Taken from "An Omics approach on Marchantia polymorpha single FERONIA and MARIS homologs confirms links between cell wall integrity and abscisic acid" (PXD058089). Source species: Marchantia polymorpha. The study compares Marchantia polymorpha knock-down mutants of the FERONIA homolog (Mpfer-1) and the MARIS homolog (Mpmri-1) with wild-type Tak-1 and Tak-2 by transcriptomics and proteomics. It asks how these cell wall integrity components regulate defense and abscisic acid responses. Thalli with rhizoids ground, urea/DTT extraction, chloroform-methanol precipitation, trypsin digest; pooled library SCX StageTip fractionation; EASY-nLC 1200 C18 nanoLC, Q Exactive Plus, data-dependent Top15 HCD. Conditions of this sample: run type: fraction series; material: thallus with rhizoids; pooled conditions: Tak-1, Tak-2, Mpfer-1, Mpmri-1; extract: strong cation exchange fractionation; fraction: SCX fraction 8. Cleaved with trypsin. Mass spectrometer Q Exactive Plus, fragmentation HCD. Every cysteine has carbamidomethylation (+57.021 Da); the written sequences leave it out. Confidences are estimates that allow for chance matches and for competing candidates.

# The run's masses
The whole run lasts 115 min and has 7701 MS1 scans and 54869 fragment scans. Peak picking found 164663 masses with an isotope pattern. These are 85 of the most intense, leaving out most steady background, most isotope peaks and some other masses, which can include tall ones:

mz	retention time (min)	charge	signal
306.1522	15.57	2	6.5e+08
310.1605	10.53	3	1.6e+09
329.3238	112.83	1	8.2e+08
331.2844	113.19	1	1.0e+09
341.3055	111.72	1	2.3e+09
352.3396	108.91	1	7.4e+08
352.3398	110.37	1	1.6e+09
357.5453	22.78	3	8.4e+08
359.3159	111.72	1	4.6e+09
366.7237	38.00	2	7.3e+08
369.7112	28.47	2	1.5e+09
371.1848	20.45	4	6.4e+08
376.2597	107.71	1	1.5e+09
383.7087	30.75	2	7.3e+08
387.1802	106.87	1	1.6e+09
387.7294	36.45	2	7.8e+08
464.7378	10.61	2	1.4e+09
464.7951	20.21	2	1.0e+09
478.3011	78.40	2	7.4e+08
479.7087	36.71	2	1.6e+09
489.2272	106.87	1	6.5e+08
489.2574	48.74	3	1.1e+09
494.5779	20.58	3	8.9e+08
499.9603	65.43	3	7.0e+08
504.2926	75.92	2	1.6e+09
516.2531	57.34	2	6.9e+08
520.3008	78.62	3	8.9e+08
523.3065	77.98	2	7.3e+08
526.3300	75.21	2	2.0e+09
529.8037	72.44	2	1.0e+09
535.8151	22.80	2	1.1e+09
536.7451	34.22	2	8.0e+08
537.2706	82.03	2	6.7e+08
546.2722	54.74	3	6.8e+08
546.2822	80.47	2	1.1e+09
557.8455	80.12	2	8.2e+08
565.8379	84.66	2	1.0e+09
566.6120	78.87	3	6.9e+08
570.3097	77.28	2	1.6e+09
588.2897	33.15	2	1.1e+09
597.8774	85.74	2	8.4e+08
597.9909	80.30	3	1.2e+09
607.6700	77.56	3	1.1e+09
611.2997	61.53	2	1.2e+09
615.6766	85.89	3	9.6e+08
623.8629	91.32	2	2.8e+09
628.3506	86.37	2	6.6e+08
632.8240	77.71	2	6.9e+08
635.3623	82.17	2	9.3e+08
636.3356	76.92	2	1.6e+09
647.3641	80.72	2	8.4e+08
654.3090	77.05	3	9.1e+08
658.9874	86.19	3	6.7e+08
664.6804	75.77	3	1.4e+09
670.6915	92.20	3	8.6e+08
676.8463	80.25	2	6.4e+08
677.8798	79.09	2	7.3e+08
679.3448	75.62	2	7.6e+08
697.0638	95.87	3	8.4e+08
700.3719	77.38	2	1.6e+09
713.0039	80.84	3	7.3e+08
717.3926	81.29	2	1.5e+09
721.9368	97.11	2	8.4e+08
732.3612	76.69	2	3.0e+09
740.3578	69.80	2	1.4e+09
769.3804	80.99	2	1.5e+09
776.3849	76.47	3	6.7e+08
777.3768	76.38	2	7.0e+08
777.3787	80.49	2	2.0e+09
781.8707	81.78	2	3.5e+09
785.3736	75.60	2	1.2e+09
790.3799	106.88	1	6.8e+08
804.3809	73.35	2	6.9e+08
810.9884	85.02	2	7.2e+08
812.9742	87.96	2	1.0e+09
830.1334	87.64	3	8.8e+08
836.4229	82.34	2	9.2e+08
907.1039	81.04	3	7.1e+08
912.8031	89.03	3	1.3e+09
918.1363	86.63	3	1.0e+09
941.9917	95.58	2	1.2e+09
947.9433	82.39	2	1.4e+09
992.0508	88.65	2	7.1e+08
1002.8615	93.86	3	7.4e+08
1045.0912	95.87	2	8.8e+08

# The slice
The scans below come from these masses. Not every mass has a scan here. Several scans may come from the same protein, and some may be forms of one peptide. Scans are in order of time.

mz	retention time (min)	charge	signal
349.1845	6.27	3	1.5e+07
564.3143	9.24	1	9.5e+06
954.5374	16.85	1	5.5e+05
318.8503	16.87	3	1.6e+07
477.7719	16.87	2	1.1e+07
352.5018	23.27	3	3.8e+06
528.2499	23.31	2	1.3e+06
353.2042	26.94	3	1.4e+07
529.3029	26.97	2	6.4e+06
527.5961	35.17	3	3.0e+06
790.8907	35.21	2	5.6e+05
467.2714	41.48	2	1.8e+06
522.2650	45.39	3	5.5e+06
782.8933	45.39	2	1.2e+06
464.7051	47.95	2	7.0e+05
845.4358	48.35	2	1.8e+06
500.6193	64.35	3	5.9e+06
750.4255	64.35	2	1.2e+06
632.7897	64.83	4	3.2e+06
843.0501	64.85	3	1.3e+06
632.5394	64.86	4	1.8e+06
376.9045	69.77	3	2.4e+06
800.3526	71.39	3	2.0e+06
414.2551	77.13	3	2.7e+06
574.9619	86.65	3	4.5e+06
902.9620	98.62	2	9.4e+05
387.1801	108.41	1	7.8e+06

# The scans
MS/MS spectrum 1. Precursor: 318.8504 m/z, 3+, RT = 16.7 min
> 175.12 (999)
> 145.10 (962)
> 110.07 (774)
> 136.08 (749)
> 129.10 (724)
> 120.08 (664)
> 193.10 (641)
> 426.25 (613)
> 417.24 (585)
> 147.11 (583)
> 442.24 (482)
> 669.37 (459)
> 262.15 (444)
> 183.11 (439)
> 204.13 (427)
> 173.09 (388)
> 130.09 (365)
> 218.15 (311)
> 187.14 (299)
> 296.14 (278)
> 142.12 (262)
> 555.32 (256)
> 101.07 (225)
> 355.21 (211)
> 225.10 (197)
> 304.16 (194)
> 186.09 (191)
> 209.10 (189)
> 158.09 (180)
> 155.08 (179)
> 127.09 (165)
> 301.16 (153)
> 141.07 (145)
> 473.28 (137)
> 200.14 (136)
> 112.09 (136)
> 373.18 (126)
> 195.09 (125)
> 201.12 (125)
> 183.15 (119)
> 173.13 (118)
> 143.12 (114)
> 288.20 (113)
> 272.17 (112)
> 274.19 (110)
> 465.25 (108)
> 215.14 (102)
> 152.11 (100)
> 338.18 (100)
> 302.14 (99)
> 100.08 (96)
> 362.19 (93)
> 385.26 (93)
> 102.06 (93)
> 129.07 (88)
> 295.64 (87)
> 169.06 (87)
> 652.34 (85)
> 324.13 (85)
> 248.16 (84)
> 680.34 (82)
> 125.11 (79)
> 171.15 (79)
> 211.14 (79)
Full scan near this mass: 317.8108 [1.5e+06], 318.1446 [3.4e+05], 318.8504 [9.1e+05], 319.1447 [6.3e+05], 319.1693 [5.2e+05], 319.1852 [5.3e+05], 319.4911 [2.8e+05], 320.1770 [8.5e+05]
Peptide call: LTANISHAK
Confidence: confident
From: Uncharacterized protein (AXG93_1231s1150, A0A176VRQ0)
Peak assignments: {"imm. H": 110.07, "y1-H2O": 129.10, "y1": 147.11, "y4": 442.24, "y6": 669.37, "y1-NH3": 130.09, "y2": 218.15, "a2": 187.14, "internal SHA": 296.14, "y5": 555.32, "y3": 355.21, "y2-H2O": 200.14, "y2-NH3": 201.12, "b2": 215.14, "y3-NH3": 338.18, "y7-NH3++": 362.19, "y6-NH3": 652.34}

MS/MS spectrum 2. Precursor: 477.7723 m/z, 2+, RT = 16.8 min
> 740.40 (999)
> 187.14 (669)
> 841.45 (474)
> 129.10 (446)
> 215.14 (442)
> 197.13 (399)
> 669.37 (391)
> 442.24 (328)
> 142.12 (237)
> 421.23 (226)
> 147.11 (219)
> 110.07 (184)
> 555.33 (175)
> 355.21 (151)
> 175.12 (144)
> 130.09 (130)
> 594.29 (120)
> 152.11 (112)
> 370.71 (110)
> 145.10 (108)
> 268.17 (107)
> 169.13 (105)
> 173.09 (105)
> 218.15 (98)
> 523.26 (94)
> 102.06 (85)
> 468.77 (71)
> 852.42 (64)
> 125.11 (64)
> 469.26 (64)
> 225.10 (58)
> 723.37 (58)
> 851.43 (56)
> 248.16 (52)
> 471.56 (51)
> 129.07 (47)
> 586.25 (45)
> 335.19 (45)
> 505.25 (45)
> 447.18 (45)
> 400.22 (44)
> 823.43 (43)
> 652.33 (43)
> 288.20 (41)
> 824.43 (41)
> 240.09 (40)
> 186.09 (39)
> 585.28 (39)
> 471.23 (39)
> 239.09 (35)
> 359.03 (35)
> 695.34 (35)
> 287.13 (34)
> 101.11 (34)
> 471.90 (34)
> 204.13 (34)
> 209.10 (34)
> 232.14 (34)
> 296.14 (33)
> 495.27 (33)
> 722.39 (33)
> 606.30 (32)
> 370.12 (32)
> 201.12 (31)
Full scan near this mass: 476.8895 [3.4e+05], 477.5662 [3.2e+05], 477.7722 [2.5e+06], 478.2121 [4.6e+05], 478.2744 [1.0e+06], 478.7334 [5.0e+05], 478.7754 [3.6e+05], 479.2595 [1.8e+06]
The same neutral mass as scan 1, in a different charge state and at about the same time. Recurring here: that scan's b2, y1, y2, y3, y4, y5 and y6.
Peptide call: LTANISHAK
Confidence: confident
From: Uncharacterized protein (AXG93_1231s1150, A0A176VRQ0)
Peak assignments: {"y7": 740.40, "a2": 187.14, "y8": 841.45, "y1-H2O": 129.10, "b2": 215.14, "b2-H2O": 197.13, "y6": 669.37, "y4": 442.24, "y8++": 421.23, "y1": 147.11, "imm. H": 110.07, "y5": 555.33, "y3": 355.21, "y1-NH3": 130.09, "y7++": 370.71, "internal TA-CO": 145.10, "b3-H2O": 268.17, "internal TA": 173.09, "y2": 218.15, "p-H2O++": 468.77, "p-NH3++": 469.26, "internal SH": 225.10, "y7-NH3": 723.37, "y6++": 335.19, "b4": 400.22, "y8-H2O": 823.43, "y6-NH3": 652.33, "y8-NH3": 824.43, "internal AN": 186.09, "internal TAN": 287.13, "imm. K": 101.11, "internal HA": 209.10, "internal SHA": 296.14, "y7-H2O": 722.39, "y2-NH3": 201.12}

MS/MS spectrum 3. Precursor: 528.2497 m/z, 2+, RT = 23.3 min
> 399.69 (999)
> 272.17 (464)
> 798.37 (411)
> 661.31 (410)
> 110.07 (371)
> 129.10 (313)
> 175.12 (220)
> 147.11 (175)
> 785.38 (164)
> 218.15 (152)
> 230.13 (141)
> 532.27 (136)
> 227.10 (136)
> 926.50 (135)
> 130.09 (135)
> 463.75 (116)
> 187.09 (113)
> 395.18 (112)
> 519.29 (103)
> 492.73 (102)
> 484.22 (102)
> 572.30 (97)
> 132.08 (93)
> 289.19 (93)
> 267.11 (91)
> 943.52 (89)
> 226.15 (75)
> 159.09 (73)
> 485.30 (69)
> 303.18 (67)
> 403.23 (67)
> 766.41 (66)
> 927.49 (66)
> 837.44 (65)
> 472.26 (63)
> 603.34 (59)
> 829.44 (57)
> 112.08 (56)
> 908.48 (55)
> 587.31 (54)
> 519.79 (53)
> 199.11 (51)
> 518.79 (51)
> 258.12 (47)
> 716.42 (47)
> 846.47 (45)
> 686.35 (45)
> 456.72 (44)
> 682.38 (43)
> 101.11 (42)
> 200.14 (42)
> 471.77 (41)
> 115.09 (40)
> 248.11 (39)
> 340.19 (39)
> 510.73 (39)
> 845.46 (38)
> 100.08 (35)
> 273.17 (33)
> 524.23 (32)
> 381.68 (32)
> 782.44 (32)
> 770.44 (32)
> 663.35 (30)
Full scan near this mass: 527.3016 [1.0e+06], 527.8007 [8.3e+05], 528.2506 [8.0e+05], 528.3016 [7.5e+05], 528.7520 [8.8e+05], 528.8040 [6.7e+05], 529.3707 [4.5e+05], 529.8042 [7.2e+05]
Peptide call: AWHEEVER
Confidence: confident
From: Matrin-type domain-containing protein (AXG93_2779s1170, A0A176W3H3)
Peak assignments: {"y6++": 399.69, "y6": 798.37, "y5": 661.31, "imm. H": 110.07, "y1": 175.12, "a2": 230.13, "y4": 532.27, "b3": 395.18, "y7++": 492.73, "y7-NH3++": 484.22, "internal HE": 267.11, "imm. W": 159.09, "y3": 403.23, "b2": 258.12, "b4": 524.23}

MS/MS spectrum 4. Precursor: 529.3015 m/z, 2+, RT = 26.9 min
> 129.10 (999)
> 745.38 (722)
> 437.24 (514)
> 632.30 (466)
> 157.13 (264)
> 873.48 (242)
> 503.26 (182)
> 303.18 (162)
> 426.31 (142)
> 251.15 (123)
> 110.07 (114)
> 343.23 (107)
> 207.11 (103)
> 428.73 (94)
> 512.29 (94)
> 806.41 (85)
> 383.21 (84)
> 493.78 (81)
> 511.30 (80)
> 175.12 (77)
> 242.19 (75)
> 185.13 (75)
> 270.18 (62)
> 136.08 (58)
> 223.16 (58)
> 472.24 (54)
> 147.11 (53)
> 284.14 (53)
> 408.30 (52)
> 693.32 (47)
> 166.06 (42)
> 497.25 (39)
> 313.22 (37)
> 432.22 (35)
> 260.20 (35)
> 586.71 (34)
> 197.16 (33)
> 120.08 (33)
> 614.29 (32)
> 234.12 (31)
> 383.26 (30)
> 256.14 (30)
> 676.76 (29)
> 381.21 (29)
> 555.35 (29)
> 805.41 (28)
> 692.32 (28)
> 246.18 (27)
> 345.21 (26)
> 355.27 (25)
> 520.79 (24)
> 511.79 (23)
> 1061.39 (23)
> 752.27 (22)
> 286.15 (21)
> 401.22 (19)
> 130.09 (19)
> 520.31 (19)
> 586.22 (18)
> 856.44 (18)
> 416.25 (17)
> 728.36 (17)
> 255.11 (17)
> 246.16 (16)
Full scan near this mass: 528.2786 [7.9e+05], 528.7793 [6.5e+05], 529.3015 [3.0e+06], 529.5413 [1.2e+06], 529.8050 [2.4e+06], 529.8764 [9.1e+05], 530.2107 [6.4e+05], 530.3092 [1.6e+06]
Peptide call: ALKLEAEQR
Confidence: confident
From: Uncharacterized protein (AXG93_1231s1150, A0A176VRQ0)
Peak assignments: {"y6": 745.38, "y7++": 437.24, "y5": 632.30, "a2": 157.13, "y7": 873.48, "y4": 503.26, "y2": 303.18, "b4": 426.31, "y7-NH3++": 428.73, "y8++": 493.78, "y1": 175.12, "internal LK": 242.19, "b2": 185.13, "b4-H2O": 408.30, "b3": 313.22, "y3": 432.22, "y5-H2O": 614.29, "b5": 555.35, "internal LKL": 355.27, "p-NH3++": 520.79, "y2-NH3": 286.15, "y7-NH3": 856.44, "y6-NH3": 728.36}

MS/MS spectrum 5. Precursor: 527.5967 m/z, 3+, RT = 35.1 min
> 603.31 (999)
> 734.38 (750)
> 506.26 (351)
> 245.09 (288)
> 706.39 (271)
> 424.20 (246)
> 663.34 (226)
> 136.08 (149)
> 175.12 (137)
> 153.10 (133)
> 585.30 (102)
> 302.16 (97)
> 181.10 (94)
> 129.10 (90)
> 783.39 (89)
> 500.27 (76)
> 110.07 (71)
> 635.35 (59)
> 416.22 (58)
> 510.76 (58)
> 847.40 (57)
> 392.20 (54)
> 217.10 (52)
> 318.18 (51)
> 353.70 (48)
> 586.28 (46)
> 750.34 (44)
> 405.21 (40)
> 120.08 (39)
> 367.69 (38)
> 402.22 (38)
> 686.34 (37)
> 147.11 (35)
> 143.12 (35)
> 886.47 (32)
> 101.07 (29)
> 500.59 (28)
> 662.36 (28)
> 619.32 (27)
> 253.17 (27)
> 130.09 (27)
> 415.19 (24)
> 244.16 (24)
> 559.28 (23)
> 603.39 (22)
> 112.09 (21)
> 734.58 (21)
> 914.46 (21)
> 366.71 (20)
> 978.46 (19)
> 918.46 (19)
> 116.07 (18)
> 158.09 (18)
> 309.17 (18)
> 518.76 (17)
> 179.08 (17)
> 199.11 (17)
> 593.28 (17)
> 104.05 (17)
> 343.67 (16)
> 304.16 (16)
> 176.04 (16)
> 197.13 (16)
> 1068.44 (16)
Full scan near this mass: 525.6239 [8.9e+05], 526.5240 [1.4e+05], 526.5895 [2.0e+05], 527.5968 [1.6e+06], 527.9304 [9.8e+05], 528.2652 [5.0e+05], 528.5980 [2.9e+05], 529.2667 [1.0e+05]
Peptide call: LRETYAPM[+15.9949]PTTER
Confidence: confident
From: Anaphase-promoting complex subunit 4 WD40 domain-containing protein (AXG93_4448s1090, A0A176VCS9)
Peak assignments: {"y5": 603.31, "b6": 734.38, "y4": 506.26, "internal PM[+15.9949]": 245.09, "a6": 706.39, "y7++": 424.20, "b5": 663.34, "imm. Y": 136.08, "y1": 175.12, "y5-H2O": 585.30, "y5++": 302.16, "internal PT-H2O": 181.10, "a5": 635.35, "b7++": 416.22, "y7": 847.40, "y7-CH4SO++": 392.20, "internal PM[+15.9949]-CO": 217.10, "y5-NH3": 586.28, "y6": 750.34, "y3": 405.21, "b6++": 367.69, "y6-CH4SO": 686.34, "b2-NH3": 253.17, "y7-H2O++": 415.19, "imm. R-NH3": 112.09, "b8": 978.46, "y1-NH3": 158.09, "internal PT": 199.11, "imm. M": 104.05, "y2": 304.16}

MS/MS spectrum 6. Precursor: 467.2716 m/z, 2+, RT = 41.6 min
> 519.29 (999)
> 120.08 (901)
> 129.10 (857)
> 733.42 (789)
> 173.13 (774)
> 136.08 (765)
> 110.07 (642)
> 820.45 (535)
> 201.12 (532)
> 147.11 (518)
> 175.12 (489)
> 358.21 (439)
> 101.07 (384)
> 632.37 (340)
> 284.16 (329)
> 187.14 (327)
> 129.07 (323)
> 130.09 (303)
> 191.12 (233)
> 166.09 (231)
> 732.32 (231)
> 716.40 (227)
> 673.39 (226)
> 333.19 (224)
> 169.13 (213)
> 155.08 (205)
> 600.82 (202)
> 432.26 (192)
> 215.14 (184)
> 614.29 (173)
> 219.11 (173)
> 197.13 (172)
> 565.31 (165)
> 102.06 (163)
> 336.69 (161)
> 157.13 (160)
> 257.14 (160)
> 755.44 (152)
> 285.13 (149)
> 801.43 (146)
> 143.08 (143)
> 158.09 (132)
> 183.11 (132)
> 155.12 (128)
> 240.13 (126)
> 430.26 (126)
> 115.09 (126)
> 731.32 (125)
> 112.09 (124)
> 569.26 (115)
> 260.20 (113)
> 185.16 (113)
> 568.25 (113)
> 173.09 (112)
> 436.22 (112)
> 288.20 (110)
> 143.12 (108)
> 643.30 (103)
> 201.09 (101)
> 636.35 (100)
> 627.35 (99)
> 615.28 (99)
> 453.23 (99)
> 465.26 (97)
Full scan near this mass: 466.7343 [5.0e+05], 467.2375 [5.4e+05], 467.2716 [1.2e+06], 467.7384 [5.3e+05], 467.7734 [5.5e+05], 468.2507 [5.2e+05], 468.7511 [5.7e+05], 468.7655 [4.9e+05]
Peptide call: LSTLSVGTR
Confidence: confident
From: FAS1 domain-containing protein (Mp_1g16270, A0AAF6AQS1)
Peak assignments: {"y5": 519.29, "y7": 733.42, "a2": 173.13, "y8": 820.45, "b2": 201.12, "y1": 175.12, "y7-H2O++": 358.21, "y6": 632.37, "b3-H2O": 284.16, "y3": 333.19, "y4": 432.26, "y1-NH3": 158.09, "b2-H2O": 183.11, "imm. R-NH3": 112.09}

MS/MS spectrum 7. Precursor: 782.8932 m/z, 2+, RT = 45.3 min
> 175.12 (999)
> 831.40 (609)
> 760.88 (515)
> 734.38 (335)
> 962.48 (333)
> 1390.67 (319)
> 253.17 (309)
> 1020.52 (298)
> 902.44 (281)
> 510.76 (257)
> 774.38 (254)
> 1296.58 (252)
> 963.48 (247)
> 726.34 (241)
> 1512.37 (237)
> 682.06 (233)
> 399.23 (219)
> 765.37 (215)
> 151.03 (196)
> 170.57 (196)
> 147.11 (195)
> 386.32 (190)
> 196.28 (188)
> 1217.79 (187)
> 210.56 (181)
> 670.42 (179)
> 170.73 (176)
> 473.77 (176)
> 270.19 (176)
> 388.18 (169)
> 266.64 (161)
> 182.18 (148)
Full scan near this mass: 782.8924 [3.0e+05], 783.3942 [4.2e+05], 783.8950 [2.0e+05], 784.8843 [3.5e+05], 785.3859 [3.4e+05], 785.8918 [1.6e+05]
Relative to scan 5, the neutral mass is about 16.00 Da lighter. Shared peaks include that scan's b6 and y1. Moved by the same mass: that scan's b8 to 962.48, y7 to 831.40.
Peptide call: LRETYAPMPTTER
Confidence: confident
From: Anaphase-promoting complex subunit 4 WD40 domain-containing protein (AXG93_4448s1090, A0A176VCS9)
Peak assignments: {"y1": 175.12, "y7": 831.40, "b6": 734.38, "b8": 962.48, "b12": 1390.67, "b2-NH3": 253.17, "y8": 902.44, "p-NH3++": 774.38, "y12++": 726.34, "b3": 399.23, "b2": 270.19, "y3-NH3": 388.18}

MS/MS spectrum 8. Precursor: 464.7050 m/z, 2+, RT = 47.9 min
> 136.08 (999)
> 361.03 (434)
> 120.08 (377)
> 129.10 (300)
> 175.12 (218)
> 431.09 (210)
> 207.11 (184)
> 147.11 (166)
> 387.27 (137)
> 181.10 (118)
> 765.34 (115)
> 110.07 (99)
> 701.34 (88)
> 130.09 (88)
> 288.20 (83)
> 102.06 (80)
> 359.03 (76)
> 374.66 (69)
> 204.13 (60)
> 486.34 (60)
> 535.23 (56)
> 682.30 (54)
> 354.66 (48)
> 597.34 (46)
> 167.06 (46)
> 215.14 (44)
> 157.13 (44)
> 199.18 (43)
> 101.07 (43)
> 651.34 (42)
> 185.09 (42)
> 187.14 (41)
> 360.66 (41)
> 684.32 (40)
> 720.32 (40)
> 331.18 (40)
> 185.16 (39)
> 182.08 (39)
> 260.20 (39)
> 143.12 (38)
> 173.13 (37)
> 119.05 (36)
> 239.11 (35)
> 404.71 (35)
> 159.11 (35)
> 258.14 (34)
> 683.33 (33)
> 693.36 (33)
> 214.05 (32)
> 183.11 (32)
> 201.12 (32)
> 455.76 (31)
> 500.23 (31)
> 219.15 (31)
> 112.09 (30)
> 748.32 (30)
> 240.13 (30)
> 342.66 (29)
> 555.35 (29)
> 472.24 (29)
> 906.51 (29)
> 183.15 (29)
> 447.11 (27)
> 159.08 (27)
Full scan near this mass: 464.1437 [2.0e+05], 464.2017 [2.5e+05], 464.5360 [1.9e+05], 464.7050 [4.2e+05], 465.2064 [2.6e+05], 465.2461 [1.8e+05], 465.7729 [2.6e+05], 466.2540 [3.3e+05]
Peptide call: no peptide assigned

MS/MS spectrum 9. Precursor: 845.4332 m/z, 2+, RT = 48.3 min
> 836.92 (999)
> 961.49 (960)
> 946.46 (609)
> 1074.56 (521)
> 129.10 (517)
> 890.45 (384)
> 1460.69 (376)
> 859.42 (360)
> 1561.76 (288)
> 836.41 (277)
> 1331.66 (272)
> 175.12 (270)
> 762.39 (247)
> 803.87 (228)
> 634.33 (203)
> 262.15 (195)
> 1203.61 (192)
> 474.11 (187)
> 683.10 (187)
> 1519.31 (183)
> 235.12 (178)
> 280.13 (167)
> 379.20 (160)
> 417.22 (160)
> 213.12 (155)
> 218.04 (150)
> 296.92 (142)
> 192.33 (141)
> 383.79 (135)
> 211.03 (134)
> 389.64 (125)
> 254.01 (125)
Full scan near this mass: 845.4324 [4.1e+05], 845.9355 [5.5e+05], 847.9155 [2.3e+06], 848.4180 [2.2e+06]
Peptide call: KTEQEIAQQMQISR
Confidence: confident
From: Matrin-type domain-containing protein (AXG93_2779s1170, A0A176W3H3)
Peak assignments: {"p-NH3++": 836.92, "y8": 961.49, "y9": 1074.56, "y7": 890.45, "y12": 1460.69, "y13": 1561.76, "y11": 1331.66, "y1": 175.12, "y6": 762.39, "y5": 634.33, "y2": 262.15, "y10": 1203.61, "b2-NH3": 213.12}

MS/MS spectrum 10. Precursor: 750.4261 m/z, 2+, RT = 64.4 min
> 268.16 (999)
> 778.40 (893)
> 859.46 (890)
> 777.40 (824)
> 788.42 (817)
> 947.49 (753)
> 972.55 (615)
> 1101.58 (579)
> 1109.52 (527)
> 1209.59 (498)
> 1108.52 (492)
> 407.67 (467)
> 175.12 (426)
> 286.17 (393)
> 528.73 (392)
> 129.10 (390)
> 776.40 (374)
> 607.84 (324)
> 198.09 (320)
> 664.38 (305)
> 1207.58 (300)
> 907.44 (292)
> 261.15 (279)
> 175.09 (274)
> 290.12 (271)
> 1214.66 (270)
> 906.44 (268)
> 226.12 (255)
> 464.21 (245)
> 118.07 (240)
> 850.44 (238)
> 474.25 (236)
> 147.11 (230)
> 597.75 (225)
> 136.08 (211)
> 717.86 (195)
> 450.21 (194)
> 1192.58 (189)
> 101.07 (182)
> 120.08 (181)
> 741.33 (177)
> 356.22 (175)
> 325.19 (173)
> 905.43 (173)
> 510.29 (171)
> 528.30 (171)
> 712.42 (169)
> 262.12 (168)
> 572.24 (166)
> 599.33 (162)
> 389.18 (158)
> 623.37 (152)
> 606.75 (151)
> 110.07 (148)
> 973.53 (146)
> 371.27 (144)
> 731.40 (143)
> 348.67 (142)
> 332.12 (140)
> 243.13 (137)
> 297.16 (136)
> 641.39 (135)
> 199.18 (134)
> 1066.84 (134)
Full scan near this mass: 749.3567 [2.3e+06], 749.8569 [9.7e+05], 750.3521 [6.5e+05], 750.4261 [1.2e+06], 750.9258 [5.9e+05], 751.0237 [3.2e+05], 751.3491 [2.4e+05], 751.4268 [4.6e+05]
Peptide call: ATLLELAGENKVNK
Confidence: confident
From: Uncharacterized protein (AXG93_1231s1150, A0A176VRQ0)
Peak assignments: {"b3-H2O": 268.16, "y8": 859.46, "y7": 788.42, "y9": 972.55, "y10": 1101.58, "b3": 286.17, "y1-H2O": 129.10, "y11++": 607.84, "y12++": 664.38, "y2": 261.15, "y1": 147.11, "internal LLE": 356.22, "b5-H2O": 510.29, "b5": 528.30, "b7": 712.42, "y11-NH3++": 599.33, "b6-H2O": 623.37, "y6": 731.40, "b6": 641.39}

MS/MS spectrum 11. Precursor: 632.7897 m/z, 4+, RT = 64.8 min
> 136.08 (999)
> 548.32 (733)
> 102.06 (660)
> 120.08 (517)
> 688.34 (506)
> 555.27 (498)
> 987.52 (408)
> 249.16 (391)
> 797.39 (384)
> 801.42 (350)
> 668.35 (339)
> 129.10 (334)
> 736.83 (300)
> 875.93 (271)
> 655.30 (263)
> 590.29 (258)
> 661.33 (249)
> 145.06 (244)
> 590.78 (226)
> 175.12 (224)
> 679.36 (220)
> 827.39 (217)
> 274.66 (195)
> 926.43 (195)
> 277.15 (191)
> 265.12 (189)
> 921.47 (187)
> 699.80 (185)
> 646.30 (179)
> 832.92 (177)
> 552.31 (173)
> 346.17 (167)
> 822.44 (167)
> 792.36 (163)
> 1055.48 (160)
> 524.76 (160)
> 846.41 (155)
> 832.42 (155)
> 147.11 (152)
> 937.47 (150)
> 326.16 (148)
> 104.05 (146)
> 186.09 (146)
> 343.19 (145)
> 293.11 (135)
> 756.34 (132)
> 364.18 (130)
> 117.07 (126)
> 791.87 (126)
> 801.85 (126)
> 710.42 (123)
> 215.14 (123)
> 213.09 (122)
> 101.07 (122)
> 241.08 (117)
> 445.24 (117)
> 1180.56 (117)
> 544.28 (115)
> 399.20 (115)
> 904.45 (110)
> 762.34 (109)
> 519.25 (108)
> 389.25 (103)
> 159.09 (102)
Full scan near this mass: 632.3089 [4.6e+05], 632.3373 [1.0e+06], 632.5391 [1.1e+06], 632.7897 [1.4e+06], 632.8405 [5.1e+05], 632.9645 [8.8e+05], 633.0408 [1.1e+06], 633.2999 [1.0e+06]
Peptide call: WRPDLEEEYEDQDGNVYNKK isolated at M+1
Confidence: confident
From: Matrin-type domain-containing protein (AXG93_2779s1170, A0A176W3H3)
Peak assignments: {"imm. Y": 136.08, "imm. E": 102.06, "b4": 555.27, "b6": 797.39, "b5": 668.35, "y1-H2O": 129.10, "y12++": 736.83, "y11++": 655.30, "y10++": 590.78, "b7": 926.43, "y11-H2O++": 646.30, "y4": 552.31, "y7": 822.44, "y13-H2O++": 792.36, "b8": 1055.48, "y9-NH3++": 524.76, "y1": 147.11, "y8": 937.47, "b2-NH3": 326.16, "b2": 343.19, "imm. Q": 101.07, "y10": 1180.56, "b6++": 399.20, "y3": 389.25, "imm. W": 159.09}

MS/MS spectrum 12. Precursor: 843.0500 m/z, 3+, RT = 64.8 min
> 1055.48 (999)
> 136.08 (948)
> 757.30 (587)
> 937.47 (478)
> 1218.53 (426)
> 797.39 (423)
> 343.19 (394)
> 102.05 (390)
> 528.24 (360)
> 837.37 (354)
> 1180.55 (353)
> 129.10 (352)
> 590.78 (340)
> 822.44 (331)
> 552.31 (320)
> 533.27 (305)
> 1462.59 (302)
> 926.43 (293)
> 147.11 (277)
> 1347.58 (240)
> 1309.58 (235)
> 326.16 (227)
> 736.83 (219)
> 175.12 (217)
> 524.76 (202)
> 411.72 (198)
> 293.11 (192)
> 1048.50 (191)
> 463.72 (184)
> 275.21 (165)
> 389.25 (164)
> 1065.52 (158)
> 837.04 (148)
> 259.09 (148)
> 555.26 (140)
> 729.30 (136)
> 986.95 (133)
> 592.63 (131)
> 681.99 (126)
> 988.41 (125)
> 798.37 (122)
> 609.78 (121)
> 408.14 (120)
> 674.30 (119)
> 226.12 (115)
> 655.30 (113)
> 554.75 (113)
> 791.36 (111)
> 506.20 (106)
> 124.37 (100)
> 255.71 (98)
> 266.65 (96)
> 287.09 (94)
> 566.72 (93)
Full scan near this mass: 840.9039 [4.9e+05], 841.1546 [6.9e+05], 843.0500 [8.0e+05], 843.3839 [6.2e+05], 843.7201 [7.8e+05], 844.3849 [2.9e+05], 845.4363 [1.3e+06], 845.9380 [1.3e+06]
Peptide call: WRPDLEEEYEDQDGNVYNKK
Confidence: confident
From: Matrin-type domain-containing protein (AXG93_2779s1170, A0A176W3H3)
Peak assignments: {"b8": 1055.48, "imm. Y": 136.08, "y8": 937.47, "b9": 1218.53, "b6": 797.39, "b2": 343.19, "imm. E": 102.05, "b8++": 528.24, "p-NH3+++": 837.37, "y10": 1180.55, "y1-H2O": 129.10, "y10++": 590.78, "y7": 822.44, "y4": 552.31, "y9++": 533.27, "b11": 1462.59, "b7": 926.43, "y1": 147.11, "b10": 1347.58, "y11": 1309.58, "b2-NH3": 326.16, "y12++": 736.83, "y9-NH3++": 524.76, "y7++": 411.72, "internal EY": 293.11, "y9-NH3": 1048.50, "b7++": 463.72, "y2": 275.21, "y3": 389.25, "y9": 1065.52, "p-H2O+++": 837.04, "internal EE": 259.09, "b4": 555.26, "y16++": 986.95, "b16++": 988.41, "b9++": 609.78, "internal YED": 408.14, "b10++": 674.30, "y11++": 655.30, "internal DGN": 287.09}

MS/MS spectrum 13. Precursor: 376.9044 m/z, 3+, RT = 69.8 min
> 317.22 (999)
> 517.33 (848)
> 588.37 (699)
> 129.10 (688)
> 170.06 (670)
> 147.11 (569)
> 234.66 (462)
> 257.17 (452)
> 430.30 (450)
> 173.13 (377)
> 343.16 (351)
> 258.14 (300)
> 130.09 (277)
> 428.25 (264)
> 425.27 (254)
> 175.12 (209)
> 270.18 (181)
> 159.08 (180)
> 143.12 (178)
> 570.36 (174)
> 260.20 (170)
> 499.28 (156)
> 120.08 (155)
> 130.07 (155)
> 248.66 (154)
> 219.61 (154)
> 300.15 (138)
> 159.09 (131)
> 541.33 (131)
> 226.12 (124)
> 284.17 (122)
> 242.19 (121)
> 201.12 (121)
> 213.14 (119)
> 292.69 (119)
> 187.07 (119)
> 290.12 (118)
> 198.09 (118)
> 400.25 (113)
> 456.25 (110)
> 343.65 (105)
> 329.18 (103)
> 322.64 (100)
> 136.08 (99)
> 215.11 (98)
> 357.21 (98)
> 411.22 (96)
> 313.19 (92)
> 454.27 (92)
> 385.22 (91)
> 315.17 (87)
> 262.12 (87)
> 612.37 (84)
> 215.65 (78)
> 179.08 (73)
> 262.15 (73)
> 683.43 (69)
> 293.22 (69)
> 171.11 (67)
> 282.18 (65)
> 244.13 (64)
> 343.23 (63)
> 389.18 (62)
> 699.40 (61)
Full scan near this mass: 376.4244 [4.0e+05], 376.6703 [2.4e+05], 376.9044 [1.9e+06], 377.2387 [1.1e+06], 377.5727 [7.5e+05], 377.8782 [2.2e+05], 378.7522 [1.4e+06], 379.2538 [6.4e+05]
Peptide call: LKDALASLGLK
Confidence: confident
From: Matrin-type domain-containing protein (AXG93_2779s1170, A0A176W3H3)
Peak assignments: {"y3": 317.22, "y5": 517.33, "y6": 588.37, "y1-H2O": 129.10, "y1": 147.11, "y4": 430.30, "internal SLG": 258.14, "y1-NH3": 130.09, "b4": 428.25, "y6-H2O": 570.36, "y2": 260.20, "internal DAL": 300.15, "b5": 541.33, "b2": 242.19, "a4": 400.25, "internal ASLG": 329.18, "b3": 357.21, "b4-NH3": 411.22, "internal KDA": 315.17, "b6": 612.37, "y4++": 215.65, "b7": 699.40}

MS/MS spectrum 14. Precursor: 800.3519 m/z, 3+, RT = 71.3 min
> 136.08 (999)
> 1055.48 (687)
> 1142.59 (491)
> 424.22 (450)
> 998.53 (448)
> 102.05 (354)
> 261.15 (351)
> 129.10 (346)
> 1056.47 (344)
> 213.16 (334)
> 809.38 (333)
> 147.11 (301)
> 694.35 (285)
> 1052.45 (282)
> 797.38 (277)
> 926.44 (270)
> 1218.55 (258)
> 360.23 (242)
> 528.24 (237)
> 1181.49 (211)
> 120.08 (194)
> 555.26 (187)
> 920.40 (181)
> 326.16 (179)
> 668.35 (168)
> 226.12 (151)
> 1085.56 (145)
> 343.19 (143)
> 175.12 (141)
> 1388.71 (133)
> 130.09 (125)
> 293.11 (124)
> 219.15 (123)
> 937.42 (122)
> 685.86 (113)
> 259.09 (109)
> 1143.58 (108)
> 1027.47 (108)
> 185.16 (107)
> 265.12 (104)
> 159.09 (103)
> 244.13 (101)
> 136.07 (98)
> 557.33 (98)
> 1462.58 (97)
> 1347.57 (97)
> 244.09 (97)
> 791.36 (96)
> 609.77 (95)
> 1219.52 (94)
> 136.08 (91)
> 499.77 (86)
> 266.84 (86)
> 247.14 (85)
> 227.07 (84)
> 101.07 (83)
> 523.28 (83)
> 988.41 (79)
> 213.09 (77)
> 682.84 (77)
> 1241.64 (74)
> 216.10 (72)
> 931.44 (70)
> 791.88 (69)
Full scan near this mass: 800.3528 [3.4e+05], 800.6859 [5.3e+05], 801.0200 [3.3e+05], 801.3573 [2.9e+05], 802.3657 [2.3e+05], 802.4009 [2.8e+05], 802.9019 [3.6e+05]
Relative to scan 12, this peptide measures about 128.09 Da lighter. The peaks in common include that scan's b8, b8++, b9, b9++, b10, b11, b16++ and y1. Moved by the same mass: scan 12's y3 to 261.15 (y2 here), y4 to 424.22 (y3 here), y7 to 694.35 (y6 here), y8 to 809.38 (y7 here), y9 to 937.42 (y8 here).
Peptide call: WRPDLEEEYEDQDGNVYNK
Confidence: confident
From: Matrin-type domain-containing protein (AXG93_2779s1170, A0A176W3H3)
Peak assignments: {"imm. Y": 136.08, "b8": 1055.48, "y3": 424.22, "imm. E": 102.05, "y2": 261.15, "y1-H2O": 129.10, "y7": 809.38, "y1": 147.11, "y6": 694.35, "y9": 1052.45, "b6": 797.38, "b7": 926.44, "b9": 1218.55, "b8++": 528.24, "y10": 1181.49, "b4": 555.26, "y8-NH3": 920.40, "b2-NH3": 326.16, "b5": 668.35, "b2": 343.19, "y1-NH3": 130.09, "internal EY": 293.11, "y8": 937.42, "internal EE": 259.09, "internal EY-CO": 265.12, "imm. W": 159.09, "y2-NH3": 244.13, "b11": 1462.58, "b10": 1347.57, "internal DQ": 244.09, "y7-H2O": 791.36, "b9++": 609.77, "imm. Q": 101.07, "y4": 523.28, "b16++": 988.41, "internal PD": 213.09, "internal DQ-CO": 216.10}
Probably co-isolated: IVFVGSPVNSQVAQR (2+), giving y1 175.12, b2 213.16, b3 360.23, y9 998.53, y10 1085.56, y11 1142.59, y12 1241.64, y13 1388.71

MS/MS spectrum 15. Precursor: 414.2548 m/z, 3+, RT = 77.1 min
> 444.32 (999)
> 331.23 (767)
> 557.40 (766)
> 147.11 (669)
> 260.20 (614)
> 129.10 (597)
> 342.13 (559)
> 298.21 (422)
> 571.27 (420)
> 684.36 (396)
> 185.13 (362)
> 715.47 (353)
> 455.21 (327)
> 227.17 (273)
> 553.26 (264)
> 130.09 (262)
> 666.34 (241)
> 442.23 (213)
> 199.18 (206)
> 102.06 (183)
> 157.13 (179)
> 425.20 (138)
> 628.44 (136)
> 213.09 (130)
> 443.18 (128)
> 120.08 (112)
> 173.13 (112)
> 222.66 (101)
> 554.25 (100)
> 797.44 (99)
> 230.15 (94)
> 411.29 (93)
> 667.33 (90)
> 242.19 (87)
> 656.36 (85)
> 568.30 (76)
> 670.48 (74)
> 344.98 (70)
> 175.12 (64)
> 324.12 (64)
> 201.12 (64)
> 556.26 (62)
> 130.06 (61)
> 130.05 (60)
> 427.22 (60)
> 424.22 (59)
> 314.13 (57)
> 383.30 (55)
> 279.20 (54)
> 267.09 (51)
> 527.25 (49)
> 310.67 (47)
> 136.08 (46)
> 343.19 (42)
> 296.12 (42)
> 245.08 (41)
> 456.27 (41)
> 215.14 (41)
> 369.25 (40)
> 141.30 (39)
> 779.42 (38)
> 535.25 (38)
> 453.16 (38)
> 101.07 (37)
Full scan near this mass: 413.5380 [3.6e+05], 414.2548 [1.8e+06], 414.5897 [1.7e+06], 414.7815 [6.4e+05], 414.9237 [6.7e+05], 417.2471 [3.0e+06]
Peptide call: KTPDELLLALK
Confidence: confident
From: MRH domain-containing protein (AXG93_4601s1230, A0A176VYZ1)
Peak assignments: {"y4": 444.32, "y3": 331.23, "y5": 557.40, "y1": 147.11, "y2": 260.20, "y1-H2O": 129.10, "internal PDE": 342.13, "internal LLA": 298.21, "b5": 571.27, "b6": 684.36, "internal LA": 185.13, "internal PDEL": 455.21, "internal LL": 227.17, "b5-H2O": 553.26, "y1-NH3": 130.09, "b6-H2O": 666.34, "b4": 442.23, "internal LL-CO": 199.18, "imm. E": 102.06, "internal LA-CO": 157.13, "b4-NH3": 425.20, "internal PD": 213.09, "internal TPDE": 443.18, "y4++": 222.66, "b5-NH3": 554.25, "b7": 797.44, "b2": 230.15, "internal LLLA": 411.29, "b6-NH3": 667.33, "y2-H2O": 242.19, "a6": 656.36, "internal PDELL": 568.30, "y6": 670.48, "internal PDE-H2O": 324.12, "b4-H2O": 424.22, "internal TPD": 314.13, "y5++": 279.20, "internal TPD-H2O": 296.12, "internal DE": 245.08, "b7-H2O": 779.42}

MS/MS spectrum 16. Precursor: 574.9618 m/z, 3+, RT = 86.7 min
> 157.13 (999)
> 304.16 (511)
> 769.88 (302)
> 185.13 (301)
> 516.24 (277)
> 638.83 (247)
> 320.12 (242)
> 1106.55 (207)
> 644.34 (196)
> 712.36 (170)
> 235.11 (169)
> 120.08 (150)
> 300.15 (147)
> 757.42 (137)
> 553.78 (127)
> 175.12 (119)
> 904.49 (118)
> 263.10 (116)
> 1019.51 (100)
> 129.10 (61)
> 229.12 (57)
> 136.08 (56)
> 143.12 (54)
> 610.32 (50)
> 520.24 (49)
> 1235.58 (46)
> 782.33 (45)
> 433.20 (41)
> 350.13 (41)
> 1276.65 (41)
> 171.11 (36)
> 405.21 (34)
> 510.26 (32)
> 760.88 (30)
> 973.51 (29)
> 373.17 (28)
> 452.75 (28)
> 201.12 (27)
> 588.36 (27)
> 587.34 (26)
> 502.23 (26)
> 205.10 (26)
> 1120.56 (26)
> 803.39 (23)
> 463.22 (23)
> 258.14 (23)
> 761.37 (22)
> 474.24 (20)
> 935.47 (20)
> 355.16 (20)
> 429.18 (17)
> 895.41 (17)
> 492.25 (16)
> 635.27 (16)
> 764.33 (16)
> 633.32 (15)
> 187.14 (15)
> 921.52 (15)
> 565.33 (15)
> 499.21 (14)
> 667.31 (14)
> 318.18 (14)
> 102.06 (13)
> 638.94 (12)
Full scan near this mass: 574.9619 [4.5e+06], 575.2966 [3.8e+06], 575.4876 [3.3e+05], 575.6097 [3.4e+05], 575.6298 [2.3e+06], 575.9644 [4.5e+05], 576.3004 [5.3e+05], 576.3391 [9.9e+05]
Peptide call: AIDFGLSDFIKPDER
Confidence: confident
From: Protein kinase domain-containing protein (AXG93_763s1420, A0A176WPR4)
Peak assignments: {"a2": 157.13, "y2": 304.16, "y13++": 769.88, "b2": 185.13, "y4": 516.24, "y11++": 638.83, "internal DFG": 320.12, "y9": 1106.55, "y5": 644.34, "y12++": 712.36, "internal DF-CO": 235.11, "imm. F": 120.08, "b3": 300.15, "y6": 757.42, "y9++": 553.78, "y1": 175.12, "y7": 904.49, "internal DF": 263.10, "y8": 1019.51, "internal ID": 229.12, "internal GL-CO": 143.12, "y10++": 610.32, "internal IDFG": 433.20, "internal SDF": 350.13, "y11": 1276.65, "internal GL": 171.11, "internal FGLS": 405.21, "y8++": 510.26, "y13-H2O++": 760.88, "internal GLSD": 373.17, "y7++": 452.75, "internal LS": 201.12, "internal FG": 205.10, "internal LSDF": 463.22, "internal GLS": 258.14, "y13-NH3++": 761.37, "y4-NH3": 499.21, "internal FGL": 318.18, "imm. E": 102.06}

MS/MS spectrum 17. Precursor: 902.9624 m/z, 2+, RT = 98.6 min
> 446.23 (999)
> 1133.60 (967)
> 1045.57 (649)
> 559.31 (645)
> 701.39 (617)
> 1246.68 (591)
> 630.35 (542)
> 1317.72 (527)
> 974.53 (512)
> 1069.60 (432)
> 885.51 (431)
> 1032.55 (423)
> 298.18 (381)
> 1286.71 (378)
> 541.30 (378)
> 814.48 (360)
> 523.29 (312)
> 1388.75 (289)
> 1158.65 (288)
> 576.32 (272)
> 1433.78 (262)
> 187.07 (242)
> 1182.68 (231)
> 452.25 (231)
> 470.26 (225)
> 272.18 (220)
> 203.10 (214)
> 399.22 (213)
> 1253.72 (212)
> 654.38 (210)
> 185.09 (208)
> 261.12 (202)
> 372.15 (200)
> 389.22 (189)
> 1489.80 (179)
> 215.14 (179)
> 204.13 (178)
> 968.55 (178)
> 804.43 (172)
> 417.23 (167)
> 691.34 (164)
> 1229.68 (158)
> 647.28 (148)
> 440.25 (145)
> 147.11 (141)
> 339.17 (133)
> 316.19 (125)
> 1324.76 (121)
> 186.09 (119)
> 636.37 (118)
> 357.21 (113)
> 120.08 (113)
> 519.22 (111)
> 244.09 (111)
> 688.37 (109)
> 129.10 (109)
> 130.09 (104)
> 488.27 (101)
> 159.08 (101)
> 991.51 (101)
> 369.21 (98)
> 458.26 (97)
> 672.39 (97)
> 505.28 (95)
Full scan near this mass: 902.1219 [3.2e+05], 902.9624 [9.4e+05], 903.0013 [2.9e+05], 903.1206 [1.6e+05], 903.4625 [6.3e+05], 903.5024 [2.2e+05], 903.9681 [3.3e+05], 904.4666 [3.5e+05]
Peptide call: DAGQFGAIAGLLDGLQMK
Confidence: probable
From: FAS1 domain-containing protein (Mp_1g16270, A0AAF6AQS1)
Peak assignments: {"y10": 1045.57, "y9": 974.53, "y13": 1286.71, "y10++": 523.29, "y11": 1158.65, "y5": 576.32, "y14": 1433.78, "b2": 187.07, "internal GLLD": 399.22, "b4": 372.15, "y7": 804.43, "y6": 691.34, "y12": 1229.68, "b7": 647.28, "y1": 147.11, "imm. F": 120.08, "b5": 519.22, "b3": 244.09, "y1-H2O": 129.10, "y1-NH3": 130.09, "a2": 159.08}
Probably co-isolated: TTLTAALTM[+15.9949]ALAAIGGGAGK (2+), giving b2 203.10, y2 204.13, b3 316.19, y5 389.22, b4 417.23, y6 446.23, b5 488.27, y7 559.31, y8 630.35, b7 672.39, y9 701.39, y10 814.48, y11 885.51, b10 991.51, y12 1032.55, y13 1133.60, y14 1246.68, y15 1317.72, y16 1388.75, y17 1489.80

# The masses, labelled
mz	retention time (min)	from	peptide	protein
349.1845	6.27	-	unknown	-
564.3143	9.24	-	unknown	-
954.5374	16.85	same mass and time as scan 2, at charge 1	LTANISHAK	Uncharacterized protein (A0A176VRQ0)
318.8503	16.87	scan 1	LTANISHAK	Uncharacterized protein (A0A176VRQ0)
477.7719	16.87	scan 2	LTANISHAK	Uncharacterized protein (A0A176VRQ0)
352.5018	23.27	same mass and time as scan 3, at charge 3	AWHEEVER	Matrin-type domain-containing protein (A0A176W3H3)
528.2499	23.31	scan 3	AWHEEVER	Matrin-type domain-containing protein (A0A176W3H3)
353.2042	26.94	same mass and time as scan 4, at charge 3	ALKLEAEQR	Uncharacterized protein (A0A176VRQ0)
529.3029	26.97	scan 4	ALKLEAEQR	Uncharacterized protein (A0A176VRQ0)
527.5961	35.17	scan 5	LRETYAPM[+15.9949]PTTER	Anaphase-promoting complex subunit 4 WD40 domain-containing protein (A0A176VCS9)
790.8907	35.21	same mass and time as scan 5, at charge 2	LRETYAPM[+15.9949]PTTER	Anaphase-promoting complex subunit 4 WD40 domain-containing protein (A0A176VCS9)
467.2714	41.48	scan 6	LSTLSVGTR	FAS1 domain-containing protein (A0AAF6AQS1)
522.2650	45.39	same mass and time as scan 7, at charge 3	LRETYAPMPTTER	Anaphase-promoting complex subunit 4 WD40 domain-containing protein (A0A176VCS9)
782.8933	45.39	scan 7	LRETYAPMPTTER	Anaphase-promoting complex subunit 4 WD40 domain-containing protein (A0A176VCS9)
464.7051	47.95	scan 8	unknown	-
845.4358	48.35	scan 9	KTEQEIAQQMQISR	Matrin-type domain-containing protein (A0A176W3H3)
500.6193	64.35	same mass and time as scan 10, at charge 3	ATLLELAGENKVNK	Uncharacterized protein (A0A176VRQ0)
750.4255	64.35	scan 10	ATLLELAGENKVNK	Uncharacterized protein (A0A176VRQ0)
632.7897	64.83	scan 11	WRPDLEEEYEDQDGNVYNKK isolated at M+1	Matrin-type domain-containing protein (A0A176W3H3)
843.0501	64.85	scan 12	WRPDLEEEYEDQDGNVYNKK	Matrin-type domain-containing protein (A0A176W3H3)
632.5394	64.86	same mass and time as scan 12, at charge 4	WRPDLEEEYEDQDGNVYNKK	Matrin-type domain-containing protein (A0A176W3H3)
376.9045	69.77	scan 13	LKDALASLGLK	Matrin-type domain-containing protein (A0A176W3H3)
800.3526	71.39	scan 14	WRPDLEEEYEDQDGNVYNK	Matrin-type domain-containing protein (A0A176W3H3)
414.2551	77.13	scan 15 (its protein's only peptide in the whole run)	KTPDELLLALK	MRH domain-containing protein (A0A176VYZ1) (rests on one peptide)
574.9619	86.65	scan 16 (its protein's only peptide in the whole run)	AIDFGLSDFIKPDER	Protein kinase domain-containing protein (A0A176WPR4) (rests on one peptide)
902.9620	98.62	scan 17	DAGQFGAIAGLLDGLQMK	FAS1 domain-containing protein (A0AAF6AQS1)
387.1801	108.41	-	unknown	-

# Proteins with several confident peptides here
- Scans 1, 2, 4 and 10: 3 peptides of Uncharacterized protein (AXG93_1231s1150, A0A176VRQ0). These scans cover residues 119-127, 216-224 and 238-251 of its 289 residues.
- Scans 3, 9, 11, 12, 13 and 14: 5 peptides of Matrin-type domain-containing protein (AXG93_2779s1170, A0A176W3H3). These scans cover residues 11-18, 266-276, 314-327 and 481-500 of its 511 residues.
- Scans 6 and 17: 2 peptides of FAS1 domain-containing protein (Mp_1g16270, A0AAF6AQS1). These scans cover residues 82-99 and 142-150 of its 272 residues.